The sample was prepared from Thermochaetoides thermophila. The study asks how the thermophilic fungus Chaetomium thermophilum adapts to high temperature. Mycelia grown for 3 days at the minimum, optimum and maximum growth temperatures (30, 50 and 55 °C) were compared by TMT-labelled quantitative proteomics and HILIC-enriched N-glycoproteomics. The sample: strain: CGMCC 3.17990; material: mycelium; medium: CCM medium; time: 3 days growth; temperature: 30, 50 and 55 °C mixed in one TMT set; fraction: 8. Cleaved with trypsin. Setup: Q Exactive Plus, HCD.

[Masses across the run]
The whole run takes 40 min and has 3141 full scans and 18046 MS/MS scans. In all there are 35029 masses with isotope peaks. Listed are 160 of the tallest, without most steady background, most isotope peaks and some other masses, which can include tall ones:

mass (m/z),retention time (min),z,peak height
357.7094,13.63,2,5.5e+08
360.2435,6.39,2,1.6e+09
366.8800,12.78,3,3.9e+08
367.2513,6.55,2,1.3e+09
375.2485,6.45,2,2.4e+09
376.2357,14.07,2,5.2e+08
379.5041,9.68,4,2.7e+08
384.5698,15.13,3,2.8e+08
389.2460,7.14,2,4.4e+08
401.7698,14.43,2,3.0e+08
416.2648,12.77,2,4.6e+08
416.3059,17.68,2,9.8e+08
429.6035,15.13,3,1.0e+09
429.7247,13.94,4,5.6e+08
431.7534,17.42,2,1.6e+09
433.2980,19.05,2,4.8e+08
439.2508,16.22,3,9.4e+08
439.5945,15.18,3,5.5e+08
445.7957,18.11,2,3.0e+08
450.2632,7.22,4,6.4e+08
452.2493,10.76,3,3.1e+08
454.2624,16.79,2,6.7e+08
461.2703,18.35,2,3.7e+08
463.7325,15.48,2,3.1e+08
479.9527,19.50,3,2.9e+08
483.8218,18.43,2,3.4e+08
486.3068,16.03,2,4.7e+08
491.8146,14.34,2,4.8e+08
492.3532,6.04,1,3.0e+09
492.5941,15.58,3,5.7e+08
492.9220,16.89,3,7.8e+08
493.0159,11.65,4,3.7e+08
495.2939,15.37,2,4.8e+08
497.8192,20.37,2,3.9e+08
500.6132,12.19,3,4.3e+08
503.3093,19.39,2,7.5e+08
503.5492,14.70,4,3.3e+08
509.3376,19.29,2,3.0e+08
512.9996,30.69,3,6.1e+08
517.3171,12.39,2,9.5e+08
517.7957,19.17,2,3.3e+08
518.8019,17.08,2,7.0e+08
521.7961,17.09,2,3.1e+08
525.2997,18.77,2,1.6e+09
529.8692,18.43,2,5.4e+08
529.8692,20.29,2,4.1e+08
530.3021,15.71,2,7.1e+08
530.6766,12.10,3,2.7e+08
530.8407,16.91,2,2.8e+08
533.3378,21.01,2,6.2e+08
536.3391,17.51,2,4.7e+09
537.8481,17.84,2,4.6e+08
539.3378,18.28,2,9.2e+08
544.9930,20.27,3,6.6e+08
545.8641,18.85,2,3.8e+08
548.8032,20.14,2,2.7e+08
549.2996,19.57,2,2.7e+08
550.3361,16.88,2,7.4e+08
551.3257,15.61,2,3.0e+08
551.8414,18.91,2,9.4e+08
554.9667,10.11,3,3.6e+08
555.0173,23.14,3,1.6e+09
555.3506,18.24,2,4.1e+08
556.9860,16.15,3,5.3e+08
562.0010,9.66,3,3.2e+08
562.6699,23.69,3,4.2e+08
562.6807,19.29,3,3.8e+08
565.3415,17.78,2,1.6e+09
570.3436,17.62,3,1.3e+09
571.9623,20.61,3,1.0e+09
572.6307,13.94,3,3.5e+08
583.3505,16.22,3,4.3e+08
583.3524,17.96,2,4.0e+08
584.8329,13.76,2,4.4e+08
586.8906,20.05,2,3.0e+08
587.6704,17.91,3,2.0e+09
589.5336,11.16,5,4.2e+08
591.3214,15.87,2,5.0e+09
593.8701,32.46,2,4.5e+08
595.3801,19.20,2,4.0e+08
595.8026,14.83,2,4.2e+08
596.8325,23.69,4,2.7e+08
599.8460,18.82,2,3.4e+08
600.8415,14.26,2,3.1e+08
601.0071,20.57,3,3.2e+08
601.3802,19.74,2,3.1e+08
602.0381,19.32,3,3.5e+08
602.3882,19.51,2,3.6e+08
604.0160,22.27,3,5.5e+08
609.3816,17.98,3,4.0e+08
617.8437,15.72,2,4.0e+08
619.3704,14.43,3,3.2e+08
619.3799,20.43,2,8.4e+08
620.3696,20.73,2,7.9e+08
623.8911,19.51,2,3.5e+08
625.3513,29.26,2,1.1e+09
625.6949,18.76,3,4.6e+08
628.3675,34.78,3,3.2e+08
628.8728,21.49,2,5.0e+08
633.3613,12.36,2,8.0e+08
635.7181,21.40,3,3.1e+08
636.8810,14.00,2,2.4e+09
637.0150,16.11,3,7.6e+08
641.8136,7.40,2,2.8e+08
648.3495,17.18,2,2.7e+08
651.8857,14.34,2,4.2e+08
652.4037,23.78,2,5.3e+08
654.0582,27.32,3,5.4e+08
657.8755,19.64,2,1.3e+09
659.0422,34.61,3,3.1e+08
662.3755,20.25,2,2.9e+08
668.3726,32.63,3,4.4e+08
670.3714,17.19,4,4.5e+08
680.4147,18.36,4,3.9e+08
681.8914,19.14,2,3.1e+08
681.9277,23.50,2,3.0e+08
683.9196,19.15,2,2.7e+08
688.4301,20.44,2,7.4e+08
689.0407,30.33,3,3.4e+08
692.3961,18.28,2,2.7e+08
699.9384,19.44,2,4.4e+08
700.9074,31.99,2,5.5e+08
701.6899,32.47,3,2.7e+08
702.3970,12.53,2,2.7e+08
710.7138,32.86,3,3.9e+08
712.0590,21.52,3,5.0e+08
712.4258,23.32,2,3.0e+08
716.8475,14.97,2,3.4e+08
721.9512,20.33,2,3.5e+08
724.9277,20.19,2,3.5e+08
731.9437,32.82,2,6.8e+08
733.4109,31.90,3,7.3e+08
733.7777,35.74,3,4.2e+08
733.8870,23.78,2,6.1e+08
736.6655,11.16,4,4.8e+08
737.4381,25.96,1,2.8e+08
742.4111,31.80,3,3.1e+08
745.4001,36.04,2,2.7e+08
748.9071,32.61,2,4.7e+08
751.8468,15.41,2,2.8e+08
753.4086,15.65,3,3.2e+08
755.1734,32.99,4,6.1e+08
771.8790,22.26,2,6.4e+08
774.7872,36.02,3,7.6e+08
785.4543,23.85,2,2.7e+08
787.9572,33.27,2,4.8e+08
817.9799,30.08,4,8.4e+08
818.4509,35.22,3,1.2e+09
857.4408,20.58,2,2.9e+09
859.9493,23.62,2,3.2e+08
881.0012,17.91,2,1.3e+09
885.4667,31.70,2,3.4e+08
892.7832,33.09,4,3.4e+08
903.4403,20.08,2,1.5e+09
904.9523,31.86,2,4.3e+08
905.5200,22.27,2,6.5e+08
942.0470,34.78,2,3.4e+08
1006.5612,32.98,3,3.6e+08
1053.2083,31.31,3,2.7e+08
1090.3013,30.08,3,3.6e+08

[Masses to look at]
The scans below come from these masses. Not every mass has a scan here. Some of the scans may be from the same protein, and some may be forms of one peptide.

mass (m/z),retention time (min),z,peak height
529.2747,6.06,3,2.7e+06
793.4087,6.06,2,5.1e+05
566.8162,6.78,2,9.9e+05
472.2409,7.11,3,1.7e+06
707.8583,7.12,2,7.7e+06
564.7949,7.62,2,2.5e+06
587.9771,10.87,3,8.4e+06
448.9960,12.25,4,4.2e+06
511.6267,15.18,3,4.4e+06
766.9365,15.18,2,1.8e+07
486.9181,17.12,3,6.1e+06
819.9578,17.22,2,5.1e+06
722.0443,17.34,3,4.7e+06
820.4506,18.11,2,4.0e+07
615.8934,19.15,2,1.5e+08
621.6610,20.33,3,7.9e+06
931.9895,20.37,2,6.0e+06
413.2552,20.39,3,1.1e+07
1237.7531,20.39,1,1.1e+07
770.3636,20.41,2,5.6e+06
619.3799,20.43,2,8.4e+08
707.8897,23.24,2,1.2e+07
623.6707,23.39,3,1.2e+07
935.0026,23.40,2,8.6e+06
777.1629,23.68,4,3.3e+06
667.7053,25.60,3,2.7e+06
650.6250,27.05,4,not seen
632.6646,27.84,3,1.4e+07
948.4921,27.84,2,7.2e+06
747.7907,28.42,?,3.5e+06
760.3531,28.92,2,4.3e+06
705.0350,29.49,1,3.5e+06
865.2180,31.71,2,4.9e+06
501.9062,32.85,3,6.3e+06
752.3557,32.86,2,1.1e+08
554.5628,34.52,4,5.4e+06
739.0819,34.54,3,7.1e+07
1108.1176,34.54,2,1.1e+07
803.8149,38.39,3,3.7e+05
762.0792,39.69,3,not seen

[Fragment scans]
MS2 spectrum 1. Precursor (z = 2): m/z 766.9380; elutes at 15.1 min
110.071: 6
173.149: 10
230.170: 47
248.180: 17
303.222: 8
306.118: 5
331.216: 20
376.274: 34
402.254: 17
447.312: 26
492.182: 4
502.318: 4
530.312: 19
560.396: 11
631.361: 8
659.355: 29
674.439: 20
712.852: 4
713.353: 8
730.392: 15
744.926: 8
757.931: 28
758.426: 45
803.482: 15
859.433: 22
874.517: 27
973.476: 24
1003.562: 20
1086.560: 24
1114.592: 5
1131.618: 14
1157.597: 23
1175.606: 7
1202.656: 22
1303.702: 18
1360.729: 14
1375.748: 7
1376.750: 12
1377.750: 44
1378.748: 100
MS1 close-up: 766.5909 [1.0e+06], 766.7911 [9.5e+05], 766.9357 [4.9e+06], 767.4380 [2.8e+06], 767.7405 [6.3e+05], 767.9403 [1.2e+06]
Candidate peptides:
* (tmt)-TAQEAENLAK(tmt) (firm)
Fragment annotation: 230.170 = intact tag | 303.222 = a1 | 331.216 = b1 | 376.274 = y1 | 402.254 = b2 | 447.312 = y2 | 502.318 = a3 | 530.312 = b3 | 560.396 = y3 | 631.361 = a4 | 659.355 = b4 | 674.439 = y4 | 730.392 = b5 | 757.931 = prec-H2O++ | 758.426 = prec-NH3++ | 803.482 = y5 | 859.433 = b6 | 874.517 = y6 | 973.476 = b7 | 1003.562 = y7 | 1086.560 = b8 | 1114.592 = y8-NH3 | 1131.618 = y8 | 1157.597 = b9 | 1202.656 = y9

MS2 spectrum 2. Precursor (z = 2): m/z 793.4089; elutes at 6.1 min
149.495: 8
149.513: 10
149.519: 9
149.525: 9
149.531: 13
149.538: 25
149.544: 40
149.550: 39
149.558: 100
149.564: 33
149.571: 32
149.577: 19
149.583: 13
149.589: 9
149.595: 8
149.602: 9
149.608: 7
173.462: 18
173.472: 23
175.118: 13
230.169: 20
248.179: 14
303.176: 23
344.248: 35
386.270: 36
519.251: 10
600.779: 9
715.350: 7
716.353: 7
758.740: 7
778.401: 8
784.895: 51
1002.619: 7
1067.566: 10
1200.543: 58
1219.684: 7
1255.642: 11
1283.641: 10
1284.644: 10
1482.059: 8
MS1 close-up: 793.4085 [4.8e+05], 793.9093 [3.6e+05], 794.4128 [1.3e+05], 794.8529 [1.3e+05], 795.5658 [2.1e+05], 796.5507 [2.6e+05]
Candidate peptides:
* (tmt)-RPPSSSPESEQR (good)
Fragment annotation: 175.118 = y1 | 230.169 = intact tag | 303.176 = y2 | 386.270 = b1 | 519.251 = y4 | 600.779 = y11++ | 784.895 = prec-NH3++ | 1067.566 = b8 | 1200.543 = y11 | 1255.642 = a10 | 1283.641 = b10 | 1284.644 = b10 M+1

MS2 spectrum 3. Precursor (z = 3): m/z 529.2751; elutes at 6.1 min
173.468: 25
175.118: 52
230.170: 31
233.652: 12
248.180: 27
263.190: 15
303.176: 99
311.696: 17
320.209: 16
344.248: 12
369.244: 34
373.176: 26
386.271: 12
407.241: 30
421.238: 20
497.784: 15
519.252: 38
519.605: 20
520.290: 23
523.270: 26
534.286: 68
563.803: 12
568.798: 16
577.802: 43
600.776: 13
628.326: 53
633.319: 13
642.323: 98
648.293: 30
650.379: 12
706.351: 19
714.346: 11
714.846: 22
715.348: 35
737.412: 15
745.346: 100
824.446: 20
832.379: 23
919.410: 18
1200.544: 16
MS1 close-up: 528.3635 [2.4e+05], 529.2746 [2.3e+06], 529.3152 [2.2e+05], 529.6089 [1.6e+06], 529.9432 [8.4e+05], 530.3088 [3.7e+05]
The same neutral mass as scan 2, at another charge and at about the same time. The peaks in common include scan 2's b1, y1, y2, y4, y11 and y11++.
Candidate peptides:
* (tmt)-RPPSSSPESEQR (firm)
Fragment annotation: 175.118 = y1 | 230.170 = intact tag | 233.652 = b2-NH3++ | 303.176 = y2 | 373.176 = y6++ | 386.271 = b1 | 421.238 = b6++ | 519.252 = y4 | 523.270 = prec-H2O+++ | 534.286 = b8++ | 568.798 = b9-H2O++ | 577.802 = b9++ | 600.776 = y11++ | 633.319 = b10-H2O++ | 642.323 = b10++ | 648.293 = y5 | 650.379 = b4-NH3 | 706.351 = b11++ | 737.412 = b5-NH3 | 745.346 = y6 | 824.446 = b6-NH3 | 832.379 = y7 | 919.410 = y8 | 1200.544 = y11

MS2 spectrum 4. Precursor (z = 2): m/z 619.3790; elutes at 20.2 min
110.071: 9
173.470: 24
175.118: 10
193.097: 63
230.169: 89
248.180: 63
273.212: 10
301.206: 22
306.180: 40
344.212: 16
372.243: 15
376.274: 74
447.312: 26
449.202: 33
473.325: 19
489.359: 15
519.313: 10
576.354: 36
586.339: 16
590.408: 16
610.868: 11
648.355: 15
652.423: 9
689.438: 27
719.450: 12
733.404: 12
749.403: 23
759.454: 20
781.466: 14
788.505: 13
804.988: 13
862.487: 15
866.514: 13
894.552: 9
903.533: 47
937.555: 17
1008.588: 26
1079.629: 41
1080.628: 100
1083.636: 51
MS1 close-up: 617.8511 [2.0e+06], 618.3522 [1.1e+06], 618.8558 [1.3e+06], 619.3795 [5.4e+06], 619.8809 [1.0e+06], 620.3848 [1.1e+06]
Candidate peptides:
* (tmt)-AAFETIK(tmt) (firm)
Fragment annotation: 230.169 = intact tag | 273.212 = a1 | 301.206 = b1 | 372.243 = b2 | 376.274 = y1 | 449.202 = internal AFET | 489.359 = y2 | 519.313 = b3 | 590.408 = y3 | 610.868 = prec-NH3++ | 648.355 = b4 | 719.450 = y4 | 749.403 = b5 | 862.487 = b6 | 866.514 = y5 | 937.555 = y6

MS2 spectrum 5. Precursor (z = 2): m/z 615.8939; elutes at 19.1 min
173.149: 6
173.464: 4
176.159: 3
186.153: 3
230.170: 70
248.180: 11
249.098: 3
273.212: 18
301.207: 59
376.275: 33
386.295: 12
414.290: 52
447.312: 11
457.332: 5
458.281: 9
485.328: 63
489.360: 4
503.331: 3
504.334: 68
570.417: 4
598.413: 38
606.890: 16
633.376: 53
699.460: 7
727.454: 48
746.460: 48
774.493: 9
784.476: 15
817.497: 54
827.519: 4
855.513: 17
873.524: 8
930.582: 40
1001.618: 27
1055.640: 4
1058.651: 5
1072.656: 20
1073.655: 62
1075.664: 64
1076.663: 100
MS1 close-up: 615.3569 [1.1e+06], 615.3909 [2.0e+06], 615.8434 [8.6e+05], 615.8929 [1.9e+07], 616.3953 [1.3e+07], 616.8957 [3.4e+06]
Candidate peptides:
* (tmt)-ALALEGAK(tmt) (firm)
Fragment annotation: 230.170 = intact tag | 273.212 = a1 | 301.207 = b1 | 376.275 = y1 | 386.295 = a2 | 414.290 = b2 | 447.312 = y2 | 457.332 = a3 | 485.328 = b3 | 504.334 = y3 | 570.417 = a4 | 598.413 = b4 | 606.890 = prec-H2O++ | 633.376 = y4 | 699.460 = a5 | 727.454 = b5 | 746.460 = y5 | 784.476 = b6 | 817.497 = y6 | 827.519 = a7 | 855.513 = b7 | 930.582 = y7

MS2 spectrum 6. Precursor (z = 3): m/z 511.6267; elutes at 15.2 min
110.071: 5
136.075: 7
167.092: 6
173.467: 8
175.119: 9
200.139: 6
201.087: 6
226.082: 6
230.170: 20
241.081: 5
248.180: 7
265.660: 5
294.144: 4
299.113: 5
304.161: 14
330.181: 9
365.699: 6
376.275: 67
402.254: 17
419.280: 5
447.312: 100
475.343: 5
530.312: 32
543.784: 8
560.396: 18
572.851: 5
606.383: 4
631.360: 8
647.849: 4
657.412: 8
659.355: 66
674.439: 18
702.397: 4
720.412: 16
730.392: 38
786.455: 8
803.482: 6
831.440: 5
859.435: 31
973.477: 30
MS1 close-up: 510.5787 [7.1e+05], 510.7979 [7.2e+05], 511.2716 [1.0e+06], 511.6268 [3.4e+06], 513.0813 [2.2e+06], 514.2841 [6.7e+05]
Same neutral mass as scan 1, in a different charge state and at about the same time. Shared peaks include scan 1's b5, b6, b7, y1, y2, y3, y4 and y5.
Candidate peptides:
* (tmt)-TAQEAENLAK(tmt) (firm)
Fragment annotation: 201.087 = internal EA | 230.170 = intact tag | 376.275 = y1 | 402.254 = b2 | 447.312 = y2 | 530.312 = b3 | 560.396 = y3 | 631.360 = a4 | 657.412 = y4-NH3 | 659.355 = b4 | 674.439 = y4 | 702.397 = a5 | 730.392 = b5 | 786.455 = y5-NH3 | 803.482 = y5 | 831.440 = a6 | 859.435 = b6 | 973.477 = b7

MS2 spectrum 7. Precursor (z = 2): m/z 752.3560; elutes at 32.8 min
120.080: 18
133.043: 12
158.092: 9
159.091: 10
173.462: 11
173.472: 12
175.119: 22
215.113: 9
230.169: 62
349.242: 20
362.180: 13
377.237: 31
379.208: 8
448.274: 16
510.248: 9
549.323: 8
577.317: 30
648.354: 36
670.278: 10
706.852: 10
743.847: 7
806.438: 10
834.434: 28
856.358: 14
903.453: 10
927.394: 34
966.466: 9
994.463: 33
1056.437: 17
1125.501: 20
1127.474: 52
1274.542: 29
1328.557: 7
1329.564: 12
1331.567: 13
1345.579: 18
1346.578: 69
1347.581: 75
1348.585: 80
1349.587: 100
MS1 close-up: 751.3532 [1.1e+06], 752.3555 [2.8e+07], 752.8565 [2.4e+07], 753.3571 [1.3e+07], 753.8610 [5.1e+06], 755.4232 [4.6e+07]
Candidate peptides:
* (tmt)-FAEAWC(cam)MFGR (firm)
Fragment annotation: 120.080 = immonium F | 133.043 = immonium C(cam) | 158.092 = y1-NH3 | 159.091 = immonium W | 175.119 = y1 | 215.113 = y2-NH3 | 230.169 = intact tag | 349.242 = a1 | 362.180 = y3-NH3 | 377.237 = b1 | 379.208 = y3 | 448.274 = b2 | 510.248 = y4 | 549.323 = a3 | 577.317 = b3 | 648.354 = b4 | 670.278 = y5 | 743.847 = prec-NH3++ | 806.438 = a5 | 834.434 = b5 | 856.358 = y6 | 927.394 = y7 | 966.466 = a6 | 994.463 = b6 | 1056.437 = y8 | 1125.501 = b7 | 1127.474 = y9

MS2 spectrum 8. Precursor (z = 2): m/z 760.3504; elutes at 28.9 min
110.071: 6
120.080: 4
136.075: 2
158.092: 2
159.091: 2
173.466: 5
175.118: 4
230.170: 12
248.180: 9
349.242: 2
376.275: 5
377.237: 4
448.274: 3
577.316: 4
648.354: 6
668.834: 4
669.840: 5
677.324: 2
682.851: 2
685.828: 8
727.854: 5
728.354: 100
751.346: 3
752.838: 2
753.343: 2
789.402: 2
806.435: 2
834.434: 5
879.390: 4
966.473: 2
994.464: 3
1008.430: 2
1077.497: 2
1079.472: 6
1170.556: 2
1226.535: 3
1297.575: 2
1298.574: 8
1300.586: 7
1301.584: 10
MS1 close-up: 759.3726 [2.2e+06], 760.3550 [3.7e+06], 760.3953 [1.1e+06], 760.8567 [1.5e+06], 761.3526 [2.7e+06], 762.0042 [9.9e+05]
Relative to scan 7, the neutral mass is about 15.99 Da heavier. Recurring here: scan 7's b1, b2, b3, b4, b5, b6 and y1.
Candidate peptides:
* (tmt)-FAEAWC(cam)M(ox)FGR (firm)
Fragment annotation: 120.080 = immonium F | 158.092 = y1-NH3 | 159.091 = immonium W | 175.118 = y1 | 230.170 = intact tag | 349.242 = a1 | 377.237 = b1 | 448.274 = b2 | 577.316 = b3 | 648.354 = b4 | 728.354 = prec-CH4SO++ | 751.346 = prec-H2O++ | 806.435 = a5 | 834.434 = b5 | 879.390 = y7-CH4SO | 966.473 = a6 | 994.464 = b6 | 1008.430 = y8-CH4SO | 1077.497 = b7-CH4SO | 1079.472 = y9-CH4SO

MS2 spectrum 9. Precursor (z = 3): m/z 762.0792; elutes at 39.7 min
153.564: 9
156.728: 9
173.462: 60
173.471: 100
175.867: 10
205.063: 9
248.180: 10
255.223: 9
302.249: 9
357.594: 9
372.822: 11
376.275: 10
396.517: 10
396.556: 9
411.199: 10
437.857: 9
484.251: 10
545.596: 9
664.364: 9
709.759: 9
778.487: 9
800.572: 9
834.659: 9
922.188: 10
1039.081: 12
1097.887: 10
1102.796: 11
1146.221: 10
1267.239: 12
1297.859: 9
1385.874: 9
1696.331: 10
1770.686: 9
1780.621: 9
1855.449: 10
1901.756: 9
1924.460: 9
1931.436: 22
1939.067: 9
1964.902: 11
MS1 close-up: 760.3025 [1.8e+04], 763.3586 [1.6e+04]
Candidate peptides: unknown

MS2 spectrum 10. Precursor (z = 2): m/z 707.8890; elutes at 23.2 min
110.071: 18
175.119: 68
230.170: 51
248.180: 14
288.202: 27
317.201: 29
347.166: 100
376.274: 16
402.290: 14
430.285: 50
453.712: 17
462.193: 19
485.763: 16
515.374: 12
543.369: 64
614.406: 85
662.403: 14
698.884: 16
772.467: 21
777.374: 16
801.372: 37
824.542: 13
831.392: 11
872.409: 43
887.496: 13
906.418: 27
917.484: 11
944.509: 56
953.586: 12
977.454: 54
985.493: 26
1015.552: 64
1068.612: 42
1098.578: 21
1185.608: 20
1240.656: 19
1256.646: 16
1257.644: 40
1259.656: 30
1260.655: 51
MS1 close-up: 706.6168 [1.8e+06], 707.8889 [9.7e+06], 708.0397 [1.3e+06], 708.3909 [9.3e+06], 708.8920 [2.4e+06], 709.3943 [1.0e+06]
Candidate peptides:
* (tmt)-SLIAPLEDGDR (firm)
Fragment annotation: 175.119 = y1 | 230.170 = intact tag | 317.201 = b1 | 347.166 = y3 | 402.290 = a2 | 430.285 = b2 | 462.193 = y4 | 515.374 = a3 | 543.369 = b3 | 614.406 = b4 | 698.884 = prec-H2O++ | 801.372 = y7 | 824.542 = b6 | 872.409 = y8 | 953.586 = b7 | 985.493 = y9 | 1068.612 = b8 | 1098.578 = y10 | 1240.656 = b10

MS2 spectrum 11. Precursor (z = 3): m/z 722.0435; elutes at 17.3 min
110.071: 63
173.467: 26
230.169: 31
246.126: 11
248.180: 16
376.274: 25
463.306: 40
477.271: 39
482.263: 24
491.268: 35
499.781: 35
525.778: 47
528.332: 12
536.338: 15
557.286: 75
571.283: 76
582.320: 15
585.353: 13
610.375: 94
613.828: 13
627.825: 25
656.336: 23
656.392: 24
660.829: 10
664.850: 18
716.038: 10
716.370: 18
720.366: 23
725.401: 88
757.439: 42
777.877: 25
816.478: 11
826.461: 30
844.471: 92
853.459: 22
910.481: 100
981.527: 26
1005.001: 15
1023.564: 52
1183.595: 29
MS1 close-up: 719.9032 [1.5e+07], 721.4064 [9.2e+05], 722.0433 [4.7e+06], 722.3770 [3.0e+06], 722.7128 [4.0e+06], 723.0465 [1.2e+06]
Candidate peptides:
* (tmt)-GIQGATSHC(cam)LGQN(deam)FSK(tmt) (firm)
Fragment annotation: 110.071 = immonium H | 230.169 = intact tag | 376.274 = y1 | 463.306 = y2 | 482.263 = b8-H2O++ | 491.268 = b8++ | 528.332 = b3 | 571.283 = b9++ | 585.353 = b4 | 610.375 = y3 | 627.825 = b10++ | 656.336 = b11++ | 656.392 = b5 | 660.829 = y9++ | 716.038 = prec-H2O+++ | 716.370 = prec-NH3+++ | 720.366 = b12++ | 725.401 = y4 | 757.439 = b6 | 777.877 = b13++ | 816.478 = a7 | 826.461 = b7-H2O | 844.471 = b7 | 853.459 = y5 | 910.481 = y6 | 981.527 = b8 | 1023.564 = y7 | 1183.595 = y8

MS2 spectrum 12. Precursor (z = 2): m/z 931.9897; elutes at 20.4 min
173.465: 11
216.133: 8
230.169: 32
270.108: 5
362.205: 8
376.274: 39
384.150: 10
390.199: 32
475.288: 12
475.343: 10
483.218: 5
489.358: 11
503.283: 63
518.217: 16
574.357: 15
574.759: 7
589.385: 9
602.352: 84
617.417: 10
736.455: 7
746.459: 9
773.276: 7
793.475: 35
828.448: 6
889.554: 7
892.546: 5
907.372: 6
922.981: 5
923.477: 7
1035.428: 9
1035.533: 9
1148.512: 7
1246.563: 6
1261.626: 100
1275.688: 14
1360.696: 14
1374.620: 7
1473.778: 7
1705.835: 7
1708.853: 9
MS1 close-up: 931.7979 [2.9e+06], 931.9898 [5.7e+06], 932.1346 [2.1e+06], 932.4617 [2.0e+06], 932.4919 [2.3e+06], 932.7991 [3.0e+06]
Candidate peptides:
* (tmt)-C(cam)LVPEC(cam)EEQIK(tmt) (firm)
Fragment annotation: 230.169 = intact tag | 362.205 = a1 | 376.274 = y1 | 390.199 = b1 | 475.288 = a2 | 489.358 = y2 | 503.283 = b2 | 574.357 = a3 | 602.352 = b3 | 617.417 = y3 | 746.459 = y4 | 773.276 = internal PEC(cam)EEQ | 828.448 = b5 | 922.981 = prec-H2O++ | 923.477 = prec-NH3++ | 1035.533 = y6 | 1246.563 = b8 | 1261.626 = y8 | 1360.696 = y9 | 1374.620 = b9 | 1473.778 = y10

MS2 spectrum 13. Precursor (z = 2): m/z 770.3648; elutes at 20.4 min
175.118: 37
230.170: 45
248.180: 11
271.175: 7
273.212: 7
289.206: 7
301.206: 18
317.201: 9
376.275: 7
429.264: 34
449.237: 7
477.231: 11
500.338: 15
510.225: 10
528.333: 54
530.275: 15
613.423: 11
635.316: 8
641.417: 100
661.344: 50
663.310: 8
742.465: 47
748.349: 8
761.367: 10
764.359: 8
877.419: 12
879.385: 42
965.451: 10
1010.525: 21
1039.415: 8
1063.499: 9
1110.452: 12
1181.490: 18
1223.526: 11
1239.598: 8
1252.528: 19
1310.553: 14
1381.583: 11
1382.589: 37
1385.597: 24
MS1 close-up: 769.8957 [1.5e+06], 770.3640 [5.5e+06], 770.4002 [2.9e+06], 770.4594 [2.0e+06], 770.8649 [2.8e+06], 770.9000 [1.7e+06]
Candidate peptides:
* (tmt)-SC(cam)WTDC(cam)AAALR (firm)
Fragment annotation: 175.118 = y1 | 230.170 = intact tag | 271.175 = y2-NH3 | 289.206 = a1 | 317.201 = b1 | 449.237 = a2 | 477.231 = b2 | 635.316 = a3 | 661.344 = y6 | 663.310 = b3 | 764.359 = b4 | 877.419 = y8 | 879.385 = b5 | 1039.415 = b6 | 1063.499 = y9 | 1110.452 = b7 | 1181.490 = b8 | 1223.526 = y10 | 1252.528 = b9

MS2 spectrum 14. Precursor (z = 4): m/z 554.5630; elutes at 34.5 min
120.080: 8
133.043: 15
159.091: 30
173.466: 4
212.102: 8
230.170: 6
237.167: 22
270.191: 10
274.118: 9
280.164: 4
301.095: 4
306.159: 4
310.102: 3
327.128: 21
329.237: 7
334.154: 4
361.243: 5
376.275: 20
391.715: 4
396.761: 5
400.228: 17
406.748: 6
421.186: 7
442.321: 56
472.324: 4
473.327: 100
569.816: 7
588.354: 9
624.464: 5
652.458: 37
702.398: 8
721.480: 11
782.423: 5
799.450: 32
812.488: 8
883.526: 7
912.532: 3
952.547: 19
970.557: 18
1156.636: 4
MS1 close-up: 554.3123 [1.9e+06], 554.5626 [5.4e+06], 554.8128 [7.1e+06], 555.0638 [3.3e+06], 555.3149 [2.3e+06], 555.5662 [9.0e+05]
Candidate peptides:
* (tmt)-VIPLC(cam)ASWFLPNDPK(tmt) (firm)
Fragment annotation: 120.080 = immonium F | 133.043 = immonium C(cam) | 159.091 = immonium W | 212.102 = internal PN | 230.170 = intact tag | 237.167 = y2++ | 274.118 = internal SW | 306.159 = internal WF-CO | 327.128 = internal PND | 329.237 = b1 | 334.154 = internal WF | 376.275 = y1 | 391.715 = y5-NH3++ | 400.228 = y5++ | 421.186 = internal SWF | 442.321 = b2 | 473.327 = y2 | 588.354 = y3 | 624.464 = a4 | 652.458 = b4 | 702.398 = y4 | 782.423 = y5-NH3 | 799.450 = y5 | 812.488 = b5 | 883.526 = b6 | 912.532 = y6 | 952.547 = b7-H2O | 970.557 = b7 | 1156.636 = b8

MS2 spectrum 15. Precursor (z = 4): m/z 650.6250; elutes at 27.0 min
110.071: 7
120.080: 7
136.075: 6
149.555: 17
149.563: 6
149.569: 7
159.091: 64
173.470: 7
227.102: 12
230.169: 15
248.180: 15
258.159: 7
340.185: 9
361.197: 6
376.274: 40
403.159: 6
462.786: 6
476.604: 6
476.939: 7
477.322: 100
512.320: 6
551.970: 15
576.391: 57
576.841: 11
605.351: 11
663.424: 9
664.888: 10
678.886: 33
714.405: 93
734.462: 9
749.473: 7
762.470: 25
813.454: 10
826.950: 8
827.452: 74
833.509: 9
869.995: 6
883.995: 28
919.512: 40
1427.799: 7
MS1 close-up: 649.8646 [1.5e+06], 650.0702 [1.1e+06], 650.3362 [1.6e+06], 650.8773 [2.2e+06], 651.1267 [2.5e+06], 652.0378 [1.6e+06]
Candidate peptides:
* (tmt)-EK(tmt)AHVEGFAPELAWVTK(tmt) (firm)
Fragment annotation: 110.071 = immonium H | 120.080 = immonium F | 159.091 = immonium W | 227.102 = internal PE | 230.169 = intact tag | 340.185 = internal PEL | 376.274 = y1 | 462.786 = b4++ | 476.604 = b9+++ | 476.939 = b9+++ M+1 | 477.322 = y2 | 512.320 = b5++ | 551.970 = b11+++ | 576.391 = y3 | 576.841 = b6++ | 605.351 = b7++ | 678.886 = b8++ | 714.405 = b9++ | 762.470 = y4 | 827.452 = b11++ | 833.509 = y5 | 883.995 = b12++ | 919.512 = b13++ | 1427.799 = b9

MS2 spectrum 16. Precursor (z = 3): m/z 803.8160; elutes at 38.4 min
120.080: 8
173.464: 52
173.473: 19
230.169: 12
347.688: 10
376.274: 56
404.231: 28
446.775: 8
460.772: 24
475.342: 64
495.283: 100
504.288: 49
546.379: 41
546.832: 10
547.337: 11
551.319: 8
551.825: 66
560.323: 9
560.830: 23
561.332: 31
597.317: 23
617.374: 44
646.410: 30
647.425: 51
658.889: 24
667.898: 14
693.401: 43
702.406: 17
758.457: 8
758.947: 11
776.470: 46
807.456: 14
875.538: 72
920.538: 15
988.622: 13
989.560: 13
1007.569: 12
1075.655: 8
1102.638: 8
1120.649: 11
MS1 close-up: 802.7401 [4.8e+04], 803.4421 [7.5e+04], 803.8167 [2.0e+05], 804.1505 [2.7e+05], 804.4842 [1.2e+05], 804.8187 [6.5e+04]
Candidate peptides:
* (tmt)-THEPLLSILTSIVETAVK(tmt) (firm)
Fragment annotation: 230.169 = intact tag | 347.688 = b4++ | 376.274 = y1 | 404.231 = b5++ | 460.772 = b6++ | 475.342 = y2 | 495.283 = b7-H2O++ | 504.288 = b7++ | 546.379 = y3 | 551.825 = b8-H2O++ | 560.830 = b8++ | 561.332 = b8++ M+1 | 597.317 = b3 | 617.374 = b9++ | 647.425 = y4 | 658.889 = b10-H2O++ | 667.898 = b10++ | 702.406 = b11-H2O++ | 758.457 = y5-H2O | 758.947 = b12-H2O++ | 776.470 = y5 | 807.456 = b5 | 875.538 = y6 | 920.538 = b6 | 988.622 = y7 | 989.560 = b7-H2O | 1007.569 = b7 | 1075.655 = y8 | 1102.638 = b8-H2O | 1120.649 = b8

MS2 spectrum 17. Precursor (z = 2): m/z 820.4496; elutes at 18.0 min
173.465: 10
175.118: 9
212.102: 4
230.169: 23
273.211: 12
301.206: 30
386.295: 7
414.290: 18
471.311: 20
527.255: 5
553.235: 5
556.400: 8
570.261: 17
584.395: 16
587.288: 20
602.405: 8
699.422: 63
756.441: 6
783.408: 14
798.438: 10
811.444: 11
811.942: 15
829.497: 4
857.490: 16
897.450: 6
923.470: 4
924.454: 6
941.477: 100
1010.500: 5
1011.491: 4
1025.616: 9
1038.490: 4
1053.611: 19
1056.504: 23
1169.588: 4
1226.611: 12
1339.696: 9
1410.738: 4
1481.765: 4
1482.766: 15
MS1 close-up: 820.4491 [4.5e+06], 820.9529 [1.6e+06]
Candidate peptides:
* (tmt)-ALGLN(deam)GTPVPNSNR (firm)
Fragment annotation: 175.118 = y1 | 212.102 = internal PN | 230.169 = intact tag | 273.211 = a1 | 301.206 = b1 | 386.295 = a2 | 414.290 = b2 | 471.311 = b3 | 556.400 = a4 | 570.261 = y5-NH3 | 584.395 = b4 | 587.288 = y5 | 699.422 = b5 | 756.441 = b6 | 783.408 = y7 | 811.444 = prec-H2O++ | 811.942 = prec-NH3++ | 829.497 = a7 | 857.490 = b7 | 923.470 = y9-H2O | 924.454 = y9-NH3 | 941.477 = y9 | 1025.616 = a9 | 1038.490 = y10-H2O | 1053.611 = b9 | 1056.504 = y10 | 1169.588 = y11 | 1226.611 = y12 | 1339.696 = y13

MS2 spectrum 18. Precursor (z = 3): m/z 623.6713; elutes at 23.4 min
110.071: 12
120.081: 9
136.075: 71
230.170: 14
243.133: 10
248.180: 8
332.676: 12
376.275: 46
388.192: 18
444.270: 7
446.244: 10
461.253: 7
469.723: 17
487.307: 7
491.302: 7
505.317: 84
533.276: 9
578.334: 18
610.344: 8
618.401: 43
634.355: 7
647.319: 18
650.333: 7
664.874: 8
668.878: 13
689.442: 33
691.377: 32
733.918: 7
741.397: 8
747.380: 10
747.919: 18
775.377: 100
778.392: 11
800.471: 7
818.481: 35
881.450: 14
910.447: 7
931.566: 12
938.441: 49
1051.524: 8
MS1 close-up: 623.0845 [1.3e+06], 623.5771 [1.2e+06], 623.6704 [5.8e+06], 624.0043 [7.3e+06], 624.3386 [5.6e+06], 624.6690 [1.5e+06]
Candidate peptides:
* (tmt)-SESNQYLEAIEK(tmt) (firm)
Fragment annotation: 136.075 = immonium Y | 230.170 = intact tag | 243.133 = internal LE | 376.275 = y1 | 446.244 = b2 | 487.307 = y2-H2O | 505.317 = y2 | 533.276 = b3 | 618.401 = y3 | 647.319 = b4 | 689.442 = y4 | 747.380 = a5 | 775.377 = b5 | 800.471 = y5-H2O | 818.481 = y5 | 910.447 = a6 | 931.566 = y6 | 938.441 = b6 | 1051.524 = b7

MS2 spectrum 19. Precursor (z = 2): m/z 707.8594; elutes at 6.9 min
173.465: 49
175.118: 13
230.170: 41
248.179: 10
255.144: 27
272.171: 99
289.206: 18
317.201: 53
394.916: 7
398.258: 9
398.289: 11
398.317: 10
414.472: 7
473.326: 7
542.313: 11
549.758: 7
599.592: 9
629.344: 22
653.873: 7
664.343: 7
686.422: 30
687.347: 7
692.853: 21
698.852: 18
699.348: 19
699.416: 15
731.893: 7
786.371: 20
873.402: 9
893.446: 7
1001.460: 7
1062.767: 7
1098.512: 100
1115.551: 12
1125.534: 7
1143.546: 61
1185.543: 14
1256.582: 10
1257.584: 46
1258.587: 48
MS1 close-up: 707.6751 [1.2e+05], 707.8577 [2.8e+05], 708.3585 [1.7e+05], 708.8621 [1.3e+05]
Candidate peptides:
* (tmt)-SPQSPNSSEPR (firm)
Fragment annotation: 175.118 = y1 | 230.170 = intact tag | 255.144 = y2-NH3 | 272.171 = y2 | 289.206 = a1 | 317.201 = b1 | 542.313 = b3 | 549.758 = y10++ | 629.344 = b4 | 698.852 = prec-H2O++ | 699.348 = prec-NH3++ | 786.371 = y7 | 873.402 = y8 | 1001.460 = y9 | 1098.512 = y10 | 1115.551 = a9 | 1125.534 = b9-H2O | 1143.546 = b9

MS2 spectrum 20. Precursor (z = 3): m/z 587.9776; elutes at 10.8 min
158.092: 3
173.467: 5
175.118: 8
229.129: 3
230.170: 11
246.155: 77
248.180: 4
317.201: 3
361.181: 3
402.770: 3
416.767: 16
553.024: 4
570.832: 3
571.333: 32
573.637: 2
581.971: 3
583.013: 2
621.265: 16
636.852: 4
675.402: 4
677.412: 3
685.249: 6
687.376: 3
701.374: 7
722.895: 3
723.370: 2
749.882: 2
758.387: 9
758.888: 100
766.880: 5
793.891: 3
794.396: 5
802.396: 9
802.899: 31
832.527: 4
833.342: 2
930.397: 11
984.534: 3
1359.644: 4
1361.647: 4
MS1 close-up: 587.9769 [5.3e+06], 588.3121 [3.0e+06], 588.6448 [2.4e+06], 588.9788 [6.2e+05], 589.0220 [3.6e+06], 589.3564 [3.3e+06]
Candidate peptides:
* (tmt)-STGK(tmt)PPDMEDAR (firm)
Fragment annotation: 158.092 = y1-NH3 | 175.118 = y1 | 229.129 = y2-NH3 | 230.170 = intact tag | 246.155 = y2 | 317.201 = b1 | 361.181 = y3 | 416.767 = b4++ | 571.333 = b7++ | 581.971 = prec-H2O+++ | 621.265 = y5 | 636.852 = b8++ | 685.249 = internal PPDMED | 701.374 = b9++ | 723.370 = y11++ | 749.882 = b10-H2O++ | 758.888 = b10++ | 832.527 = b4 | 833.342 = y7 | 930.397 = y8

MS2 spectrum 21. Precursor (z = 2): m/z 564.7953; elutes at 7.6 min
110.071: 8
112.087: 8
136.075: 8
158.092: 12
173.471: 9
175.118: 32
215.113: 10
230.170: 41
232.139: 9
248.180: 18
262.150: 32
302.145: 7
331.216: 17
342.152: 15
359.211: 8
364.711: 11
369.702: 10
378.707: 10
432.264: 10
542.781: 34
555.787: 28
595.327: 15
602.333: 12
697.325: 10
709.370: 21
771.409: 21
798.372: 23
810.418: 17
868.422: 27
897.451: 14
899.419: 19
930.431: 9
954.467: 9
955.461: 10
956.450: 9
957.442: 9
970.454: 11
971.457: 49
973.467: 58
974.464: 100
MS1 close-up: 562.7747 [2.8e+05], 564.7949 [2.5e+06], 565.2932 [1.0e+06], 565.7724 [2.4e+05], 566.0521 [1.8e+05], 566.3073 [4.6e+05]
Candidate peptides:
* (tmt)-TTYNTSGR (firm)
Fragment annotation: 112.087 = immonium R-NH3 | 136.075 = immonium Y | 158.092 = y1-NH3 | 175.118 = y1 | 215.113 = y2-NH3 | 230.170 = intact tag | 232.139 = y2 | 302.145 = y3-NH3 | 331.216 = b1 | 432.264 = b2 | 555.787 = prec-H2O++ | 595.327 = b3 | 697.325 = y6 | 709.370 = b4 | 798.372 = y7 | 810.418 = b5 | 897.451 = b6 | 954.467 = b7

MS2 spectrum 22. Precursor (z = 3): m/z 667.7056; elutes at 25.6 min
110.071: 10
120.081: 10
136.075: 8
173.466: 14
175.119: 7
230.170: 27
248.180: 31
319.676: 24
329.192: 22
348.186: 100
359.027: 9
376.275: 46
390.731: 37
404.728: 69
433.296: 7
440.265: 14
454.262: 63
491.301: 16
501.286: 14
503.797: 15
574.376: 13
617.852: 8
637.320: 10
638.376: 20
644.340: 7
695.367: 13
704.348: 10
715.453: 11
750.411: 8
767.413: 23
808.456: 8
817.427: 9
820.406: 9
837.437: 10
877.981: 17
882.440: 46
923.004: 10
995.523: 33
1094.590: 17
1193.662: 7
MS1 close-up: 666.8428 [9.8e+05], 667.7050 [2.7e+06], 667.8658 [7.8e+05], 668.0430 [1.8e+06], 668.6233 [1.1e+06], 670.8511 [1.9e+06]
Candidate peptides:
* (tmt)-AAEHGIVVLDEFDK(tmt) (firm)
Fragment annotation: 110.071 = immonium H | 120.081 = immonium F | 230.170 = intact tag | 319.676 = b4++ | 348.186 = b5++ | 376.275 = y1 | 404.728 = b6++ | 454.262 = b7++ | 491.301 = y2 | 501.286 = b3 | 503.797 = b8++ | 617.852 = b10++ | 638.376 = y3 | 695.367 = b5 | 767.413 = y4 | 808.456 = b6 | 882.440 = y5 | 995.523 = y6 | 1094.590 = y7 | 1193.662 = y8

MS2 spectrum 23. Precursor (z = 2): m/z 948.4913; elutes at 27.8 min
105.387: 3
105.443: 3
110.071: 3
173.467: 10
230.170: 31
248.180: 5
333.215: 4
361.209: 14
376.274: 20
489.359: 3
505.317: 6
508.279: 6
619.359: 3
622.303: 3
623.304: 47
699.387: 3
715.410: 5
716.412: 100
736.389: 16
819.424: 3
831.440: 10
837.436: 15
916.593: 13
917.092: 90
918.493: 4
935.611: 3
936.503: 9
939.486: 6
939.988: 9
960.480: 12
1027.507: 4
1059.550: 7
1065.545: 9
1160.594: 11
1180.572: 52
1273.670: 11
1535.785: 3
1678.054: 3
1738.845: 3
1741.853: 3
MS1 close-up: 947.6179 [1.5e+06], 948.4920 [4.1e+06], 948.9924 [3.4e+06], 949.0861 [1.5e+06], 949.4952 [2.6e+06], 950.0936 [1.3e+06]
Candidate peptides:
* (tmt)-MFDITVEDPNEK(tmt) (firm)
Fragment annotation: 230.170 = intact tag | 333.215 = a1 | 361.209 = b1 | 376.274 = y1 | 505.317 = y2 | 508.279 = b2 | 619.359 = y3 | 623.304 = b3 | 699.387 = y4-NH3 | 716.412 = y4 | 736.389 = b4 | 819.424 = b5-H2O | 831.440 = y5 | 837.436 = b5 | 918.493 = b6-H2O | 936.503 = b6 | 939.486 = prec-H2O++ | 939.988 = prec-H2O++ M+1 | 960.480 = y6 | 1059.550 = y7 | 1065.545 = b7 | 1160.594 = y8 | 1180.572 = b8 | 1273.670 = y9 | 1535.785 = y11

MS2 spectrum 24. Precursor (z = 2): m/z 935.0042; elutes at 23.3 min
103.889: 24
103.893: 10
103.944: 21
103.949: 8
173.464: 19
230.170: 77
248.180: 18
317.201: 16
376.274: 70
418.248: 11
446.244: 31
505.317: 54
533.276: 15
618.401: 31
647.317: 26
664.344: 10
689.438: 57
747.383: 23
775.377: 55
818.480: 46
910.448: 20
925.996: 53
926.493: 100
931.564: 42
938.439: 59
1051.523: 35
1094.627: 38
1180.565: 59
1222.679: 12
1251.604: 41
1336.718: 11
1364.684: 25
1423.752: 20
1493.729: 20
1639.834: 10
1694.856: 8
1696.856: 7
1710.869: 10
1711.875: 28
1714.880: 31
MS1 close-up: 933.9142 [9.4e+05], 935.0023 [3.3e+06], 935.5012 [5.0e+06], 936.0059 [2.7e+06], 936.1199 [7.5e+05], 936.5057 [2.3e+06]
Same neutral mass as scan 18, in a different charge state and at about the same time. The peaks in common include that scan's b6, b7, y1, y2, y3, y4, y5 and y6.
Candidate peptides:
* (tmt)-SESNQYLEAIEK(tmt) (firm)
Fragment annotation: 230.170 = intact tag | 317.201 = b1 | 376.274 = y1 | 418.248 = a2 | 446.244 = b2 | 505.317 = y2 | 533.276 = b3 | 618.401 = y3 | 647.317 = b4 | 689.438 = y4 | 747.383 = a5 | 775.377 = b5 | 818.480 = y5 | 910.448 = a6 | 925.996 = prec-H2O++ | 926.493 = prec-NH3++ | 931.564 = y6 | 938.439 = b6 | 1051.523 = b7 | 1094.627 = y7 | 1180.565 = b8 | 1222.679 = y8 | 1251.604 = b9 | 1336.718 = y9 | 1364.684 = b10 | 1423.752 = y10 | 1493.729 = b11

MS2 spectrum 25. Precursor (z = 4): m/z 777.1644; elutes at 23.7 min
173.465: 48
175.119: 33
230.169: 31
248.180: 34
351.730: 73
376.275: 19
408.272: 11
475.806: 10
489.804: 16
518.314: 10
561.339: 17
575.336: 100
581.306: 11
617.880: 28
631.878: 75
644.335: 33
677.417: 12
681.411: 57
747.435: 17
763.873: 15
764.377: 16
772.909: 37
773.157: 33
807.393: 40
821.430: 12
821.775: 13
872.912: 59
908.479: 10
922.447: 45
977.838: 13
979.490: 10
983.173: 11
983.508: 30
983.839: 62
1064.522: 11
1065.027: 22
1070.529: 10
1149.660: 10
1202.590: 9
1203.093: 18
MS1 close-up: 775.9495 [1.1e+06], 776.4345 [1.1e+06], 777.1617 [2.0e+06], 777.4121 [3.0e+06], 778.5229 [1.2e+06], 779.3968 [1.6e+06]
Candidate peptides: no peptide assigned

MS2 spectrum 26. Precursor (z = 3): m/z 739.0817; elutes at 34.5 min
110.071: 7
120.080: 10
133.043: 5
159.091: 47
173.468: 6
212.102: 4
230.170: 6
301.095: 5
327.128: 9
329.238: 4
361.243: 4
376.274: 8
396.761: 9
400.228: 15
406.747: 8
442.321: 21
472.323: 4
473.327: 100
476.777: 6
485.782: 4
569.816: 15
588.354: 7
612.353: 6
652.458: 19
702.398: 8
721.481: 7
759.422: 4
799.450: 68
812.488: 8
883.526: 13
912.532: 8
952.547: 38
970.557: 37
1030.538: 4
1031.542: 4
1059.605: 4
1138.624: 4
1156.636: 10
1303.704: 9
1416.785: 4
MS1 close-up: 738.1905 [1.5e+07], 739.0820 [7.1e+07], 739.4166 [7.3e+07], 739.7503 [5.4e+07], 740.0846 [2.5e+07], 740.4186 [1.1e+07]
Same neutral mass as scan 14, at another charge and at about the same time. Shared peaks include scan 14's b8, y1, y2, y3, y4, y5, y5++ and y6.
Candidate peptides:
* (tmt)-VIPLC(cam)ASWFLPNDPK(tmt) (firm)
Fragment annotation: 120.080 = immonium F | 133.043 = immonium C(cam) | 159.091 = immonium W | 212.102 = internal PN | 230.170 = intact tag | 327.128 = internal PND | 329.238 = b1 | 376.274 = y1 | 400.228 = y5++ | 442.321 = b2 | 473.327 = y2 | 588.354 = y3 | 652.458 = b4 | 702.398 = y4 | 799.450 = y5 | 812.488 = b5 | 883.526 = b6 | 912.532 = y6 | 952.547 = b7-H2O | 970.557 = b7 | 1059.605 = y7 | 1138.624 = b8-H2O | 1156.636 = b8 | 1303.704 = b9 | 1416.785 = b10

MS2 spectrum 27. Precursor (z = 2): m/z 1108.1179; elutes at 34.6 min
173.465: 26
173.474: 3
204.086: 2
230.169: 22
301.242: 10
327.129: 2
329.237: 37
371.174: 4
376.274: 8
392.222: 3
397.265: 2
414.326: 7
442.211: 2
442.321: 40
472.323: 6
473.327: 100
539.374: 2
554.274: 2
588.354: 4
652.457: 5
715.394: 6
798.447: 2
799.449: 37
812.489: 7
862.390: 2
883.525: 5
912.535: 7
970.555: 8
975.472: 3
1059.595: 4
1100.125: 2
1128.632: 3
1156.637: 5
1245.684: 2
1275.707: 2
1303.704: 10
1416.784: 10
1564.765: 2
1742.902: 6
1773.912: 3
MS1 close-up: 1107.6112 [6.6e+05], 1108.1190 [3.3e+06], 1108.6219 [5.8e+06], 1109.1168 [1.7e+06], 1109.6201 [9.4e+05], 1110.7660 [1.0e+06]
Same neutral mass as scan 14, in a different charge state and at about the same time. Recurring here: that scan's b6, b7, b8, y1, y2, y3, y5 and y6.
Candidate peptides:
* (tmt)-VIPLC(cam)ASWFLPNDPK(tmt) (firm)
Fragment annotation: 230.169 = intact tag | 301.242 = a1 | 327.129 = internal PND | 329.237 = b1 | 371.174 = internal PLC(cam) | 376.274 = y1 | 414.326 = a2 | 442.211 = internal PLC(cam)A | 442.321 = b2 | 473.327 = y2 | 539.374 = b3 | 588.354 = y3 | 652.457 = b4 | 799.449 = y5 | 812.489 = b5 | 883.525 = b6 | 912.535 = y6 | 970.555 = b7 | 1059.595 = y7 | 1156.637 = b8 | 1245.684 = y8 | 1275.707 = a9 | 1303.704 = b9 | 1416.784 = b10 | 1742.902 = b13 | 1773.912 = y13

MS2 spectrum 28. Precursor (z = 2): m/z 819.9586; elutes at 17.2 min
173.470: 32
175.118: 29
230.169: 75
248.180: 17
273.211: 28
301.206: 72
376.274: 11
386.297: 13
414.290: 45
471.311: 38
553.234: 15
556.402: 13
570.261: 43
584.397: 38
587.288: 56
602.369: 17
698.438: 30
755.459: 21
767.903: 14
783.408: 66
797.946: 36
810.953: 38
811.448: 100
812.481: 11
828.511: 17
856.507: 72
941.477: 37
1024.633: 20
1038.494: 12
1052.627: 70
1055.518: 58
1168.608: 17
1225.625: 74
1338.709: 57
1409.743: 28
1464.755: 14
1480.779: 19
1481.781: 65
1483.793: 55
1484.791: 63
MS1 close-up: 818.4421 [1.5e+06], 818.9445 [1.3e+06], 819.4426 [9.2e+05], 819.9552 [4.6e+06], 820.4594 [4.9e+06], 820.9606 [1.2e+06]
Relative to scan 17, the neutral mass is about 0.98 Da lighter. Shared peaks include that scan's b1, b2, b3, b4, y1, y5, y7 and y9. Shifted by that mass: that scan's b5 to 698.438, b6 to 755.459, b7 to 856.507, b9 to 1052.627, y10 to 1055.518.
Candidate peptides:
* (tmt)-ALGLNGTPVPNSNR (firm)
Fragment annotation: 175.118 = y1 | 230.169 = intact tag | 273.211 = a1 | 301.206 = b1 | 386.297 = a2 | 414.290 = b2 | 471.311 = b3 | 556.402 = a4 | 570.261 = y5-NH3 | 584.397 = b4 | 587.288 = y5 | 698.438 = b5 | 755.459 = b6 | 783.408 = y7 | 810.953 = prec-H2O++ | 811.448 = prec-NH3++ | 828.511 = a7 | 856.507 = b7 | 941.477 = y9 | 1024.633 = a9 | 1038.494 = y10-NH3 | 1052.627 = b9 | 1055.518 = y10 | 1168.608 = y11 | 1225.625 = y12 | 1338.709 = y13

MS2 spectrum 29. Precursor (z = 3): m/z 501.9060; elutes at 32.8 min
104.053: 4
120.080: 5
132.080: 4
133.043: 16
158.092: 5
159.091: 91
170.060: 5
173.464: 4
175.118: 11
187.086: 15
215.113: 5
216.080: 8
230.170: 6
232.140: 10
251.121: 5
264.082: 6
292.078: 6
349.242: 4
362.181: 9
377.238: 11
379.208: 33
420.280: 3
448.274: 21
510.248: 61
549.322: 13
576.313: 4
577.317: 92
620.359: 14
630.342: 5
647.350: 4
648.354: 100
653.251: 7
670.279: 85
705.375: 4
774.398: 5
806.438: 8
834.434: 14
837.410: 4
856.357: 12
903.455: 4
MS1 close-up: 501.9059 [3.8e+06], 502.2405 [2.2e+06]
The same neutral mass as scan 7, in a different charge state and at about the same time. Recurring here: that scan's b3, b4, b5, y1, y3, y4, y5 and y6.
Candidate peptides:
* (tmt)-FAEAWC(cam)MFGR (firm)
Fragment annotation: 104.053 = immonium M | 120.080 = immonium F | 133.043 = immonium C(cam) | 158.092 = y1-NH3 | 159.091 = immonium W | 175.118 = y1 | 215.113 = y2-NH3 | 230.170 = intact tag | 232.140 = y2 | 264.082 = internal C(cam)M-CO | 292.078 = internal C(cam)M | 349.242 = a1 | 362.181 = y3-NH3 | 377.238 = b1 | 379.208 = y3 | 420.280 = a2 | 448.274 = b2 | 510.248 = y4 | 549.322 = a3 | 577.317 = b3 | 620.359 = a4 | 630.342 = b4-H2O | 648.354 = b4 | 653.251 = y5-NH3 | 670.279 = y5 | 806.438 = a5 | 834.434 = b5 | 856.357 = y6

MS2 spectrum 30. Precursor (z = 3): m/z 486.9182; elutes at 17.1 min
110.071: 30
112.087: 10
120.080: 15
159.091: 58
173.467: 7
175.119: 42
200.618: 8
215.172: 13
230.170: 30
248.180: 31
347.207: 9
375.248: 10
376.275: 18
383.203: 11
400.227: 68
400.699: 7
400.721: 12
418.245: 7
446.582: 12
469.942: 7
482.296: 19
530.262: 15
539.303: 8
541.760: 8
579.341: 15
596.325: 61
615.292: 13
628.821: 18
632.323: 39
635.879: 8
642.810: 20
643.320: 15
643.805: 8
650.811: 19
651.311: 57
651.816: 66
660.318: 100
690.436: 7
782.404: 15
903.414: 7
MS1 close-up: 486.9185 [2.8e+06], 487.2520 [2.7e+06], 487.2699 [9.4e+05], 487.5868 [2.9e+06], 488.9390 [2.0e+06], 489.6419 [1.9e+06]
Candidate peptides: none found

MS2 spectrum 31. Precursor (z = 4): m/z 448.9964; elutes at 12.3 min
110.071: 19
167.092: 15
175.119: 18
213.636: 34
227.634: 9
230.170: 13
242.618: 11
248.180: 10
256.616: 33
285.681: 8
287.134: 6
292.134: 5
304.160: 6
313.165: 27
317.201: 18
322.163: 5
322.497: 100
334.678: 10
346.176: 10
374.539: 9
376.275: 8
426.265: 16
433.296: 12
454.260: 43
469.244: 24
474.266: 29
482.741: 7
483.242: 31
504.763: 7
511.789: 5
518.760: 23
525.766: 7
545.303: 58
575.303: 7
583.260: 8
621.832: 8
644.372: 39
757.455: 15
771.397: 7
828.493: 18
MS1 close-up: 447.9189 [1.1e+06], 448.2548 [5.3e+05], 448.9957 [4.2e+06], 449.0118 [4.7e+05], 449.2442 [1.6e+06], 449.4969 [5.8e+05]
Candidate peptides:
* (tmt)-SHPYGH(cam)ALVAGIER (fair)
Fragment annotation: 110.071 = immonium H | 175.119 = y1 | 227.634 = b2++ | 230.170 = intact tag | 287.134 = y2-NH3 | 304.160 = y2 | 317.201 = b1 | 322.497 = b6+++ | 346.176 = b7+++ | 426.265 = a2 | 454.260 = b2 | 474.266 = y4 | 483.242 = b6++ | 511.789 = y9++ | 518.760 = b7++ | 545.303 = y5 | 575.303 = b8++ | 583.260 = internal PYGH(cam)A | 621.832 = y11++ | 644.372 = y6 | 757.455 = y7 | 771.397 = b5 | 828.493 = y8

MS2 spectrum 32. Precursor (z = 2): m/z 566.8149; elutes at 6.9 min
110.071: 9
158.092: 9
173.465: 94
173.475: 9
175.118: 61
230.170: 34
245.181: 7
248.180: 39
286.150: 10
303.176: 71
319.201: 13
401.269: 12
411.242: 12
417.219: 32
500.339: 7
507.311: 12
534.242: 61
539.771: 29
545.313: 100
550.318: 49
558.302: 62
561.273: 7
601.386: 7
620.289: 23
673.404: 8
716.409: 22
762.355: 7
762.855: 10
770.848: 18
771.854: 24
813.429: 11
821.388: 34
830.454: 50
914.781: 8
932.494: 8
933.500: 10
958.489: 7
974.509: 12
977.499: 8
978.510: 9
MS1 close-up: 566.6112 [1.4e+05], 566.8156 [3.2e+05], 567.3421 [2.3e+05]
Candidate peptides: no confident match

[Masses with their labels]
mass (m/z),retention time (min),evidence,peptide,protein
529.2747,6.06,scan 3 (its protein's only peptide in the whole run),(tmt)-RPPSSSPESEQR,prephenate dehydratase (G0S4P4) (rests on one peptide)
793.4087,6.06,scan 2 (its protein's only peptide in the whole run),(tmt)-RPPSSSPESEQR,prephenate dehydratase (G0S4P4) (rests on one peptide)
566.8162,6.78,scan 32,unknown,-
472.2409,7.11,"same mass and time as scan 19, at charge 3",(tmt)-SPQSPNSSEPR,Thiosulfate sulfurtransferase-like protein (G0SAW7)
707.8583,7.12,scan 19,(tmt)-SPQSPNSSEPR,Thiosulfate sulfurtransferase-like protein (G0SAW7)
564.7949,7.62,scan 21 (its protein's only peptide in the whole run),(tmt)-TTYNTSGR,EXPERA domain-containing protein (G0S4C2) (rests on one peptide)
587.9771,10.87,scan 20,(tmt)-STGK(tmt)PPDMEDAR,Cns1/TTC4 wheel domain-containing protein (G0S8N2)
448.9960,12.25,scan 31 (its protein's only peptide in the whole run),(tmt)-SHPYGH(cam)ALVAGIER (uncertain),"60S ribosomal protein L27 (G0RZE9), if the peptide is right (rests on one peptide)"
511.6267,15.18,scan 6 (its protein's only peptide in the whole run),(tmt)-TAQEAENLAK(tmt),Calcofluor white hypersensitive protein (G0SDA2) (rests on one peptide)
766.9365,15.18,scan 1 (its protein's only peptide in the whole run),(tmt)-TAQEAENLAK(tmt),Calcofluor white hypersensitive protein (G0SDA2) (rests on one peptide)
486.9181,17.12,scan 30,unknown,-
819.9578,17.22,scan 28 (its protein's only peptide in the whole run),(tmt)-ALGLNGTPVPNSNR,RRM domain-containing protein (G0SC42) (rests on one peptide)
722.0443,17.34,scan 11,(tmt)-GIQGATSHC(cam)LGQN(deam)FSK(tmt),proline--tRNA ligase (G0S7A3)
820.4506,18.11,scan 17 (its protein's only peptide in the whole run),(tmt)-ALGLN(deam)GTPVPNSNR,RRM domain-containing protein (G0SC42) (rests on one peptide)
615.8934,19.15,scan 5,(tmt)-ALALEGAK(tmt),Peroxisomal hydratase-dehydrogenase-epimerase (G0S3V4)
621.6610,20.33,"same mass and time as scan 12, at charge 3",(tmt)-C(cam)LVPEC(cam)EEQIK(tmt),proline--tRNA ligase (G0S7A3)
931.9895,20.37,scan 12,(tmt)-C(cam)LVPEC(cam)EEQIK(tmt),proline--tRNA ligase (G0S7A3)
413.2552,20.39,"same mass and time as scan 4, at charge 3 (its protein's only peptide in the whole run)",(tmt)-AAFETIK(tmt),Oxidoreductase-like protein (G0RY71) (rests on one peptide)
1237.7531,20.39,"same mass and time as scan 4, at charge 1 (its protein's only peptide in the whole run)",(tmt)-AAFETIK(tmt),Oxidoreductase-like protein (G0RY71) (rests on one peptide)
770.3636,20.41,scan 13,(tmt)-SC(cam)WTDC(cam)AAALR,Cns1/TTC4 wheel domain-containing protein (G0S8N2)
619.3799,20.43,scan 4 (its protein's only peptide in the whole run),(tmt)-AAFETIK(tmt),Oxidoreductase-like protein (G0RY71) (rests on one peptide)
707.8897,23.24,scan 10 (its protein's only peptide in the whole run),(tmt)-SLIAPLEDGDR,60S ribosome subunit biogenesis protein NIP7 (G0S435) (rests on one peptide)
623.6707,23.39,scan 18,(tmt)-SESNQYLEAIEK(tmt),Peroxisomal hydratase-dehydrogenase-epimerase (G0S3V4)
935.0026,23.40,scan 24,(tmt)-SESNQYLEAIEK(tmt),Peroxisomal hydratase-dehydrogenase-epimerase (G0S3V4)
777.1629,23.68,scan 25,unknown,-
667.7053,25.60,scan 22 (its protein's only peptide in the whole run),(tmt)-AAEHGIVVLDEFDK(tmt),Uncharacterized protein (G0RYC7) (rests on one peptide)
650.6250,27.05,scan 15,(tmt)-EK(tmt)AHVEGFAPELAWVTK(tmt),proline--tRNA ligase (G0S7A3)
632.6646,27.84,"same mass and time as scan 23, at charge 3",(tmt)-MFDITVEDPNEK(tmt),proline--tRNA ligase (G0S7A3)
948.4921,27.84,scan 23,(tmt)-MFDITVEDPNEK(tmt),proline--tRNA ligase (G0S7A3)
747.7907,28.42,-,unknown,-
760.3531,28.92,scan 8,(tmt)-FAEAWC(cam)M(ox)FGR,proline--tRNA ligase (G0S7A3)
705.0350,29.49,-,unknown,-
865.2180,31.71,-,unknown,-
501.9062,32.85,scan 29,(tmt)-FAEAWC(cam)MFGR,proline--tRNA ligase (G0S7A3)
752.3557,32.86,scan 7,(tmt)-FAEAWC(cam)MFGR,proline--tRNA ligase (G0S7A3)
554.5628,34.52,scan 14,(tmt)-VIPLC(cam)ASWFLPNDPK(tmt),Thiosulfate sulfurtransferase-like protein (G0SAW7)
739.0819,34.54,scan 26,(tmt)-VIPLC(cam)ASWFLPNDPK(tmt),Thiosulfate sulfurtransferase-like protein (G0SAW7)
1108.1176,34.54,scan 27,(tmt)-VIPLC(cam)ASWFLPNDPK(tmt),Thiosulfate sulfurtransferase-like protein (G0SAW7)
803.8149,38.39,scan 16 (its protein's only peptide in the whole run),(tmt)-THEPLLSILTSIVETAVK(tmt),Glutamate 5-kinase-like protein (G0S436) (rests on one peptide)
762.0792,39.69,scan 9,unknown,-

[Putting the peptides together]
- Scans 5, 18 and 24: 2 peptides of Peroxisomal hydratase-dehydrogenase-epimerase (CTHT_0039010, G0S3V4, Chaetomium thermophilum). These scans cover residues 470-477 and 603-614 of its 892 residues.
- Scans 7, 8, 11, 12, 15, 23 and 29: 5 peptides of proline--tRNA ligase (CTHT_0036140, G0S7A3, Chaetomium thermophilum). These scans cover residues 115-131, 260-287, 473-483 and 535-544 of its 546 residues.
- Scans 13 and 20: 2 peptides of Cns1/TTC4 wheel domain-containing protein (CTHT_0038690, G0S8N2, Chaetomium thermophilum). These scans cover residues 190-200 and 290-301 of its 427 residues.
- Scans 14, 19, 26 and 27: 2 peptides of Thiosulfate sulfurtransferase-like protein (CTHT_0048050, G0SAW7, Chaetomium thermophilum). These scans cover residues 62-87 of its 350 residues.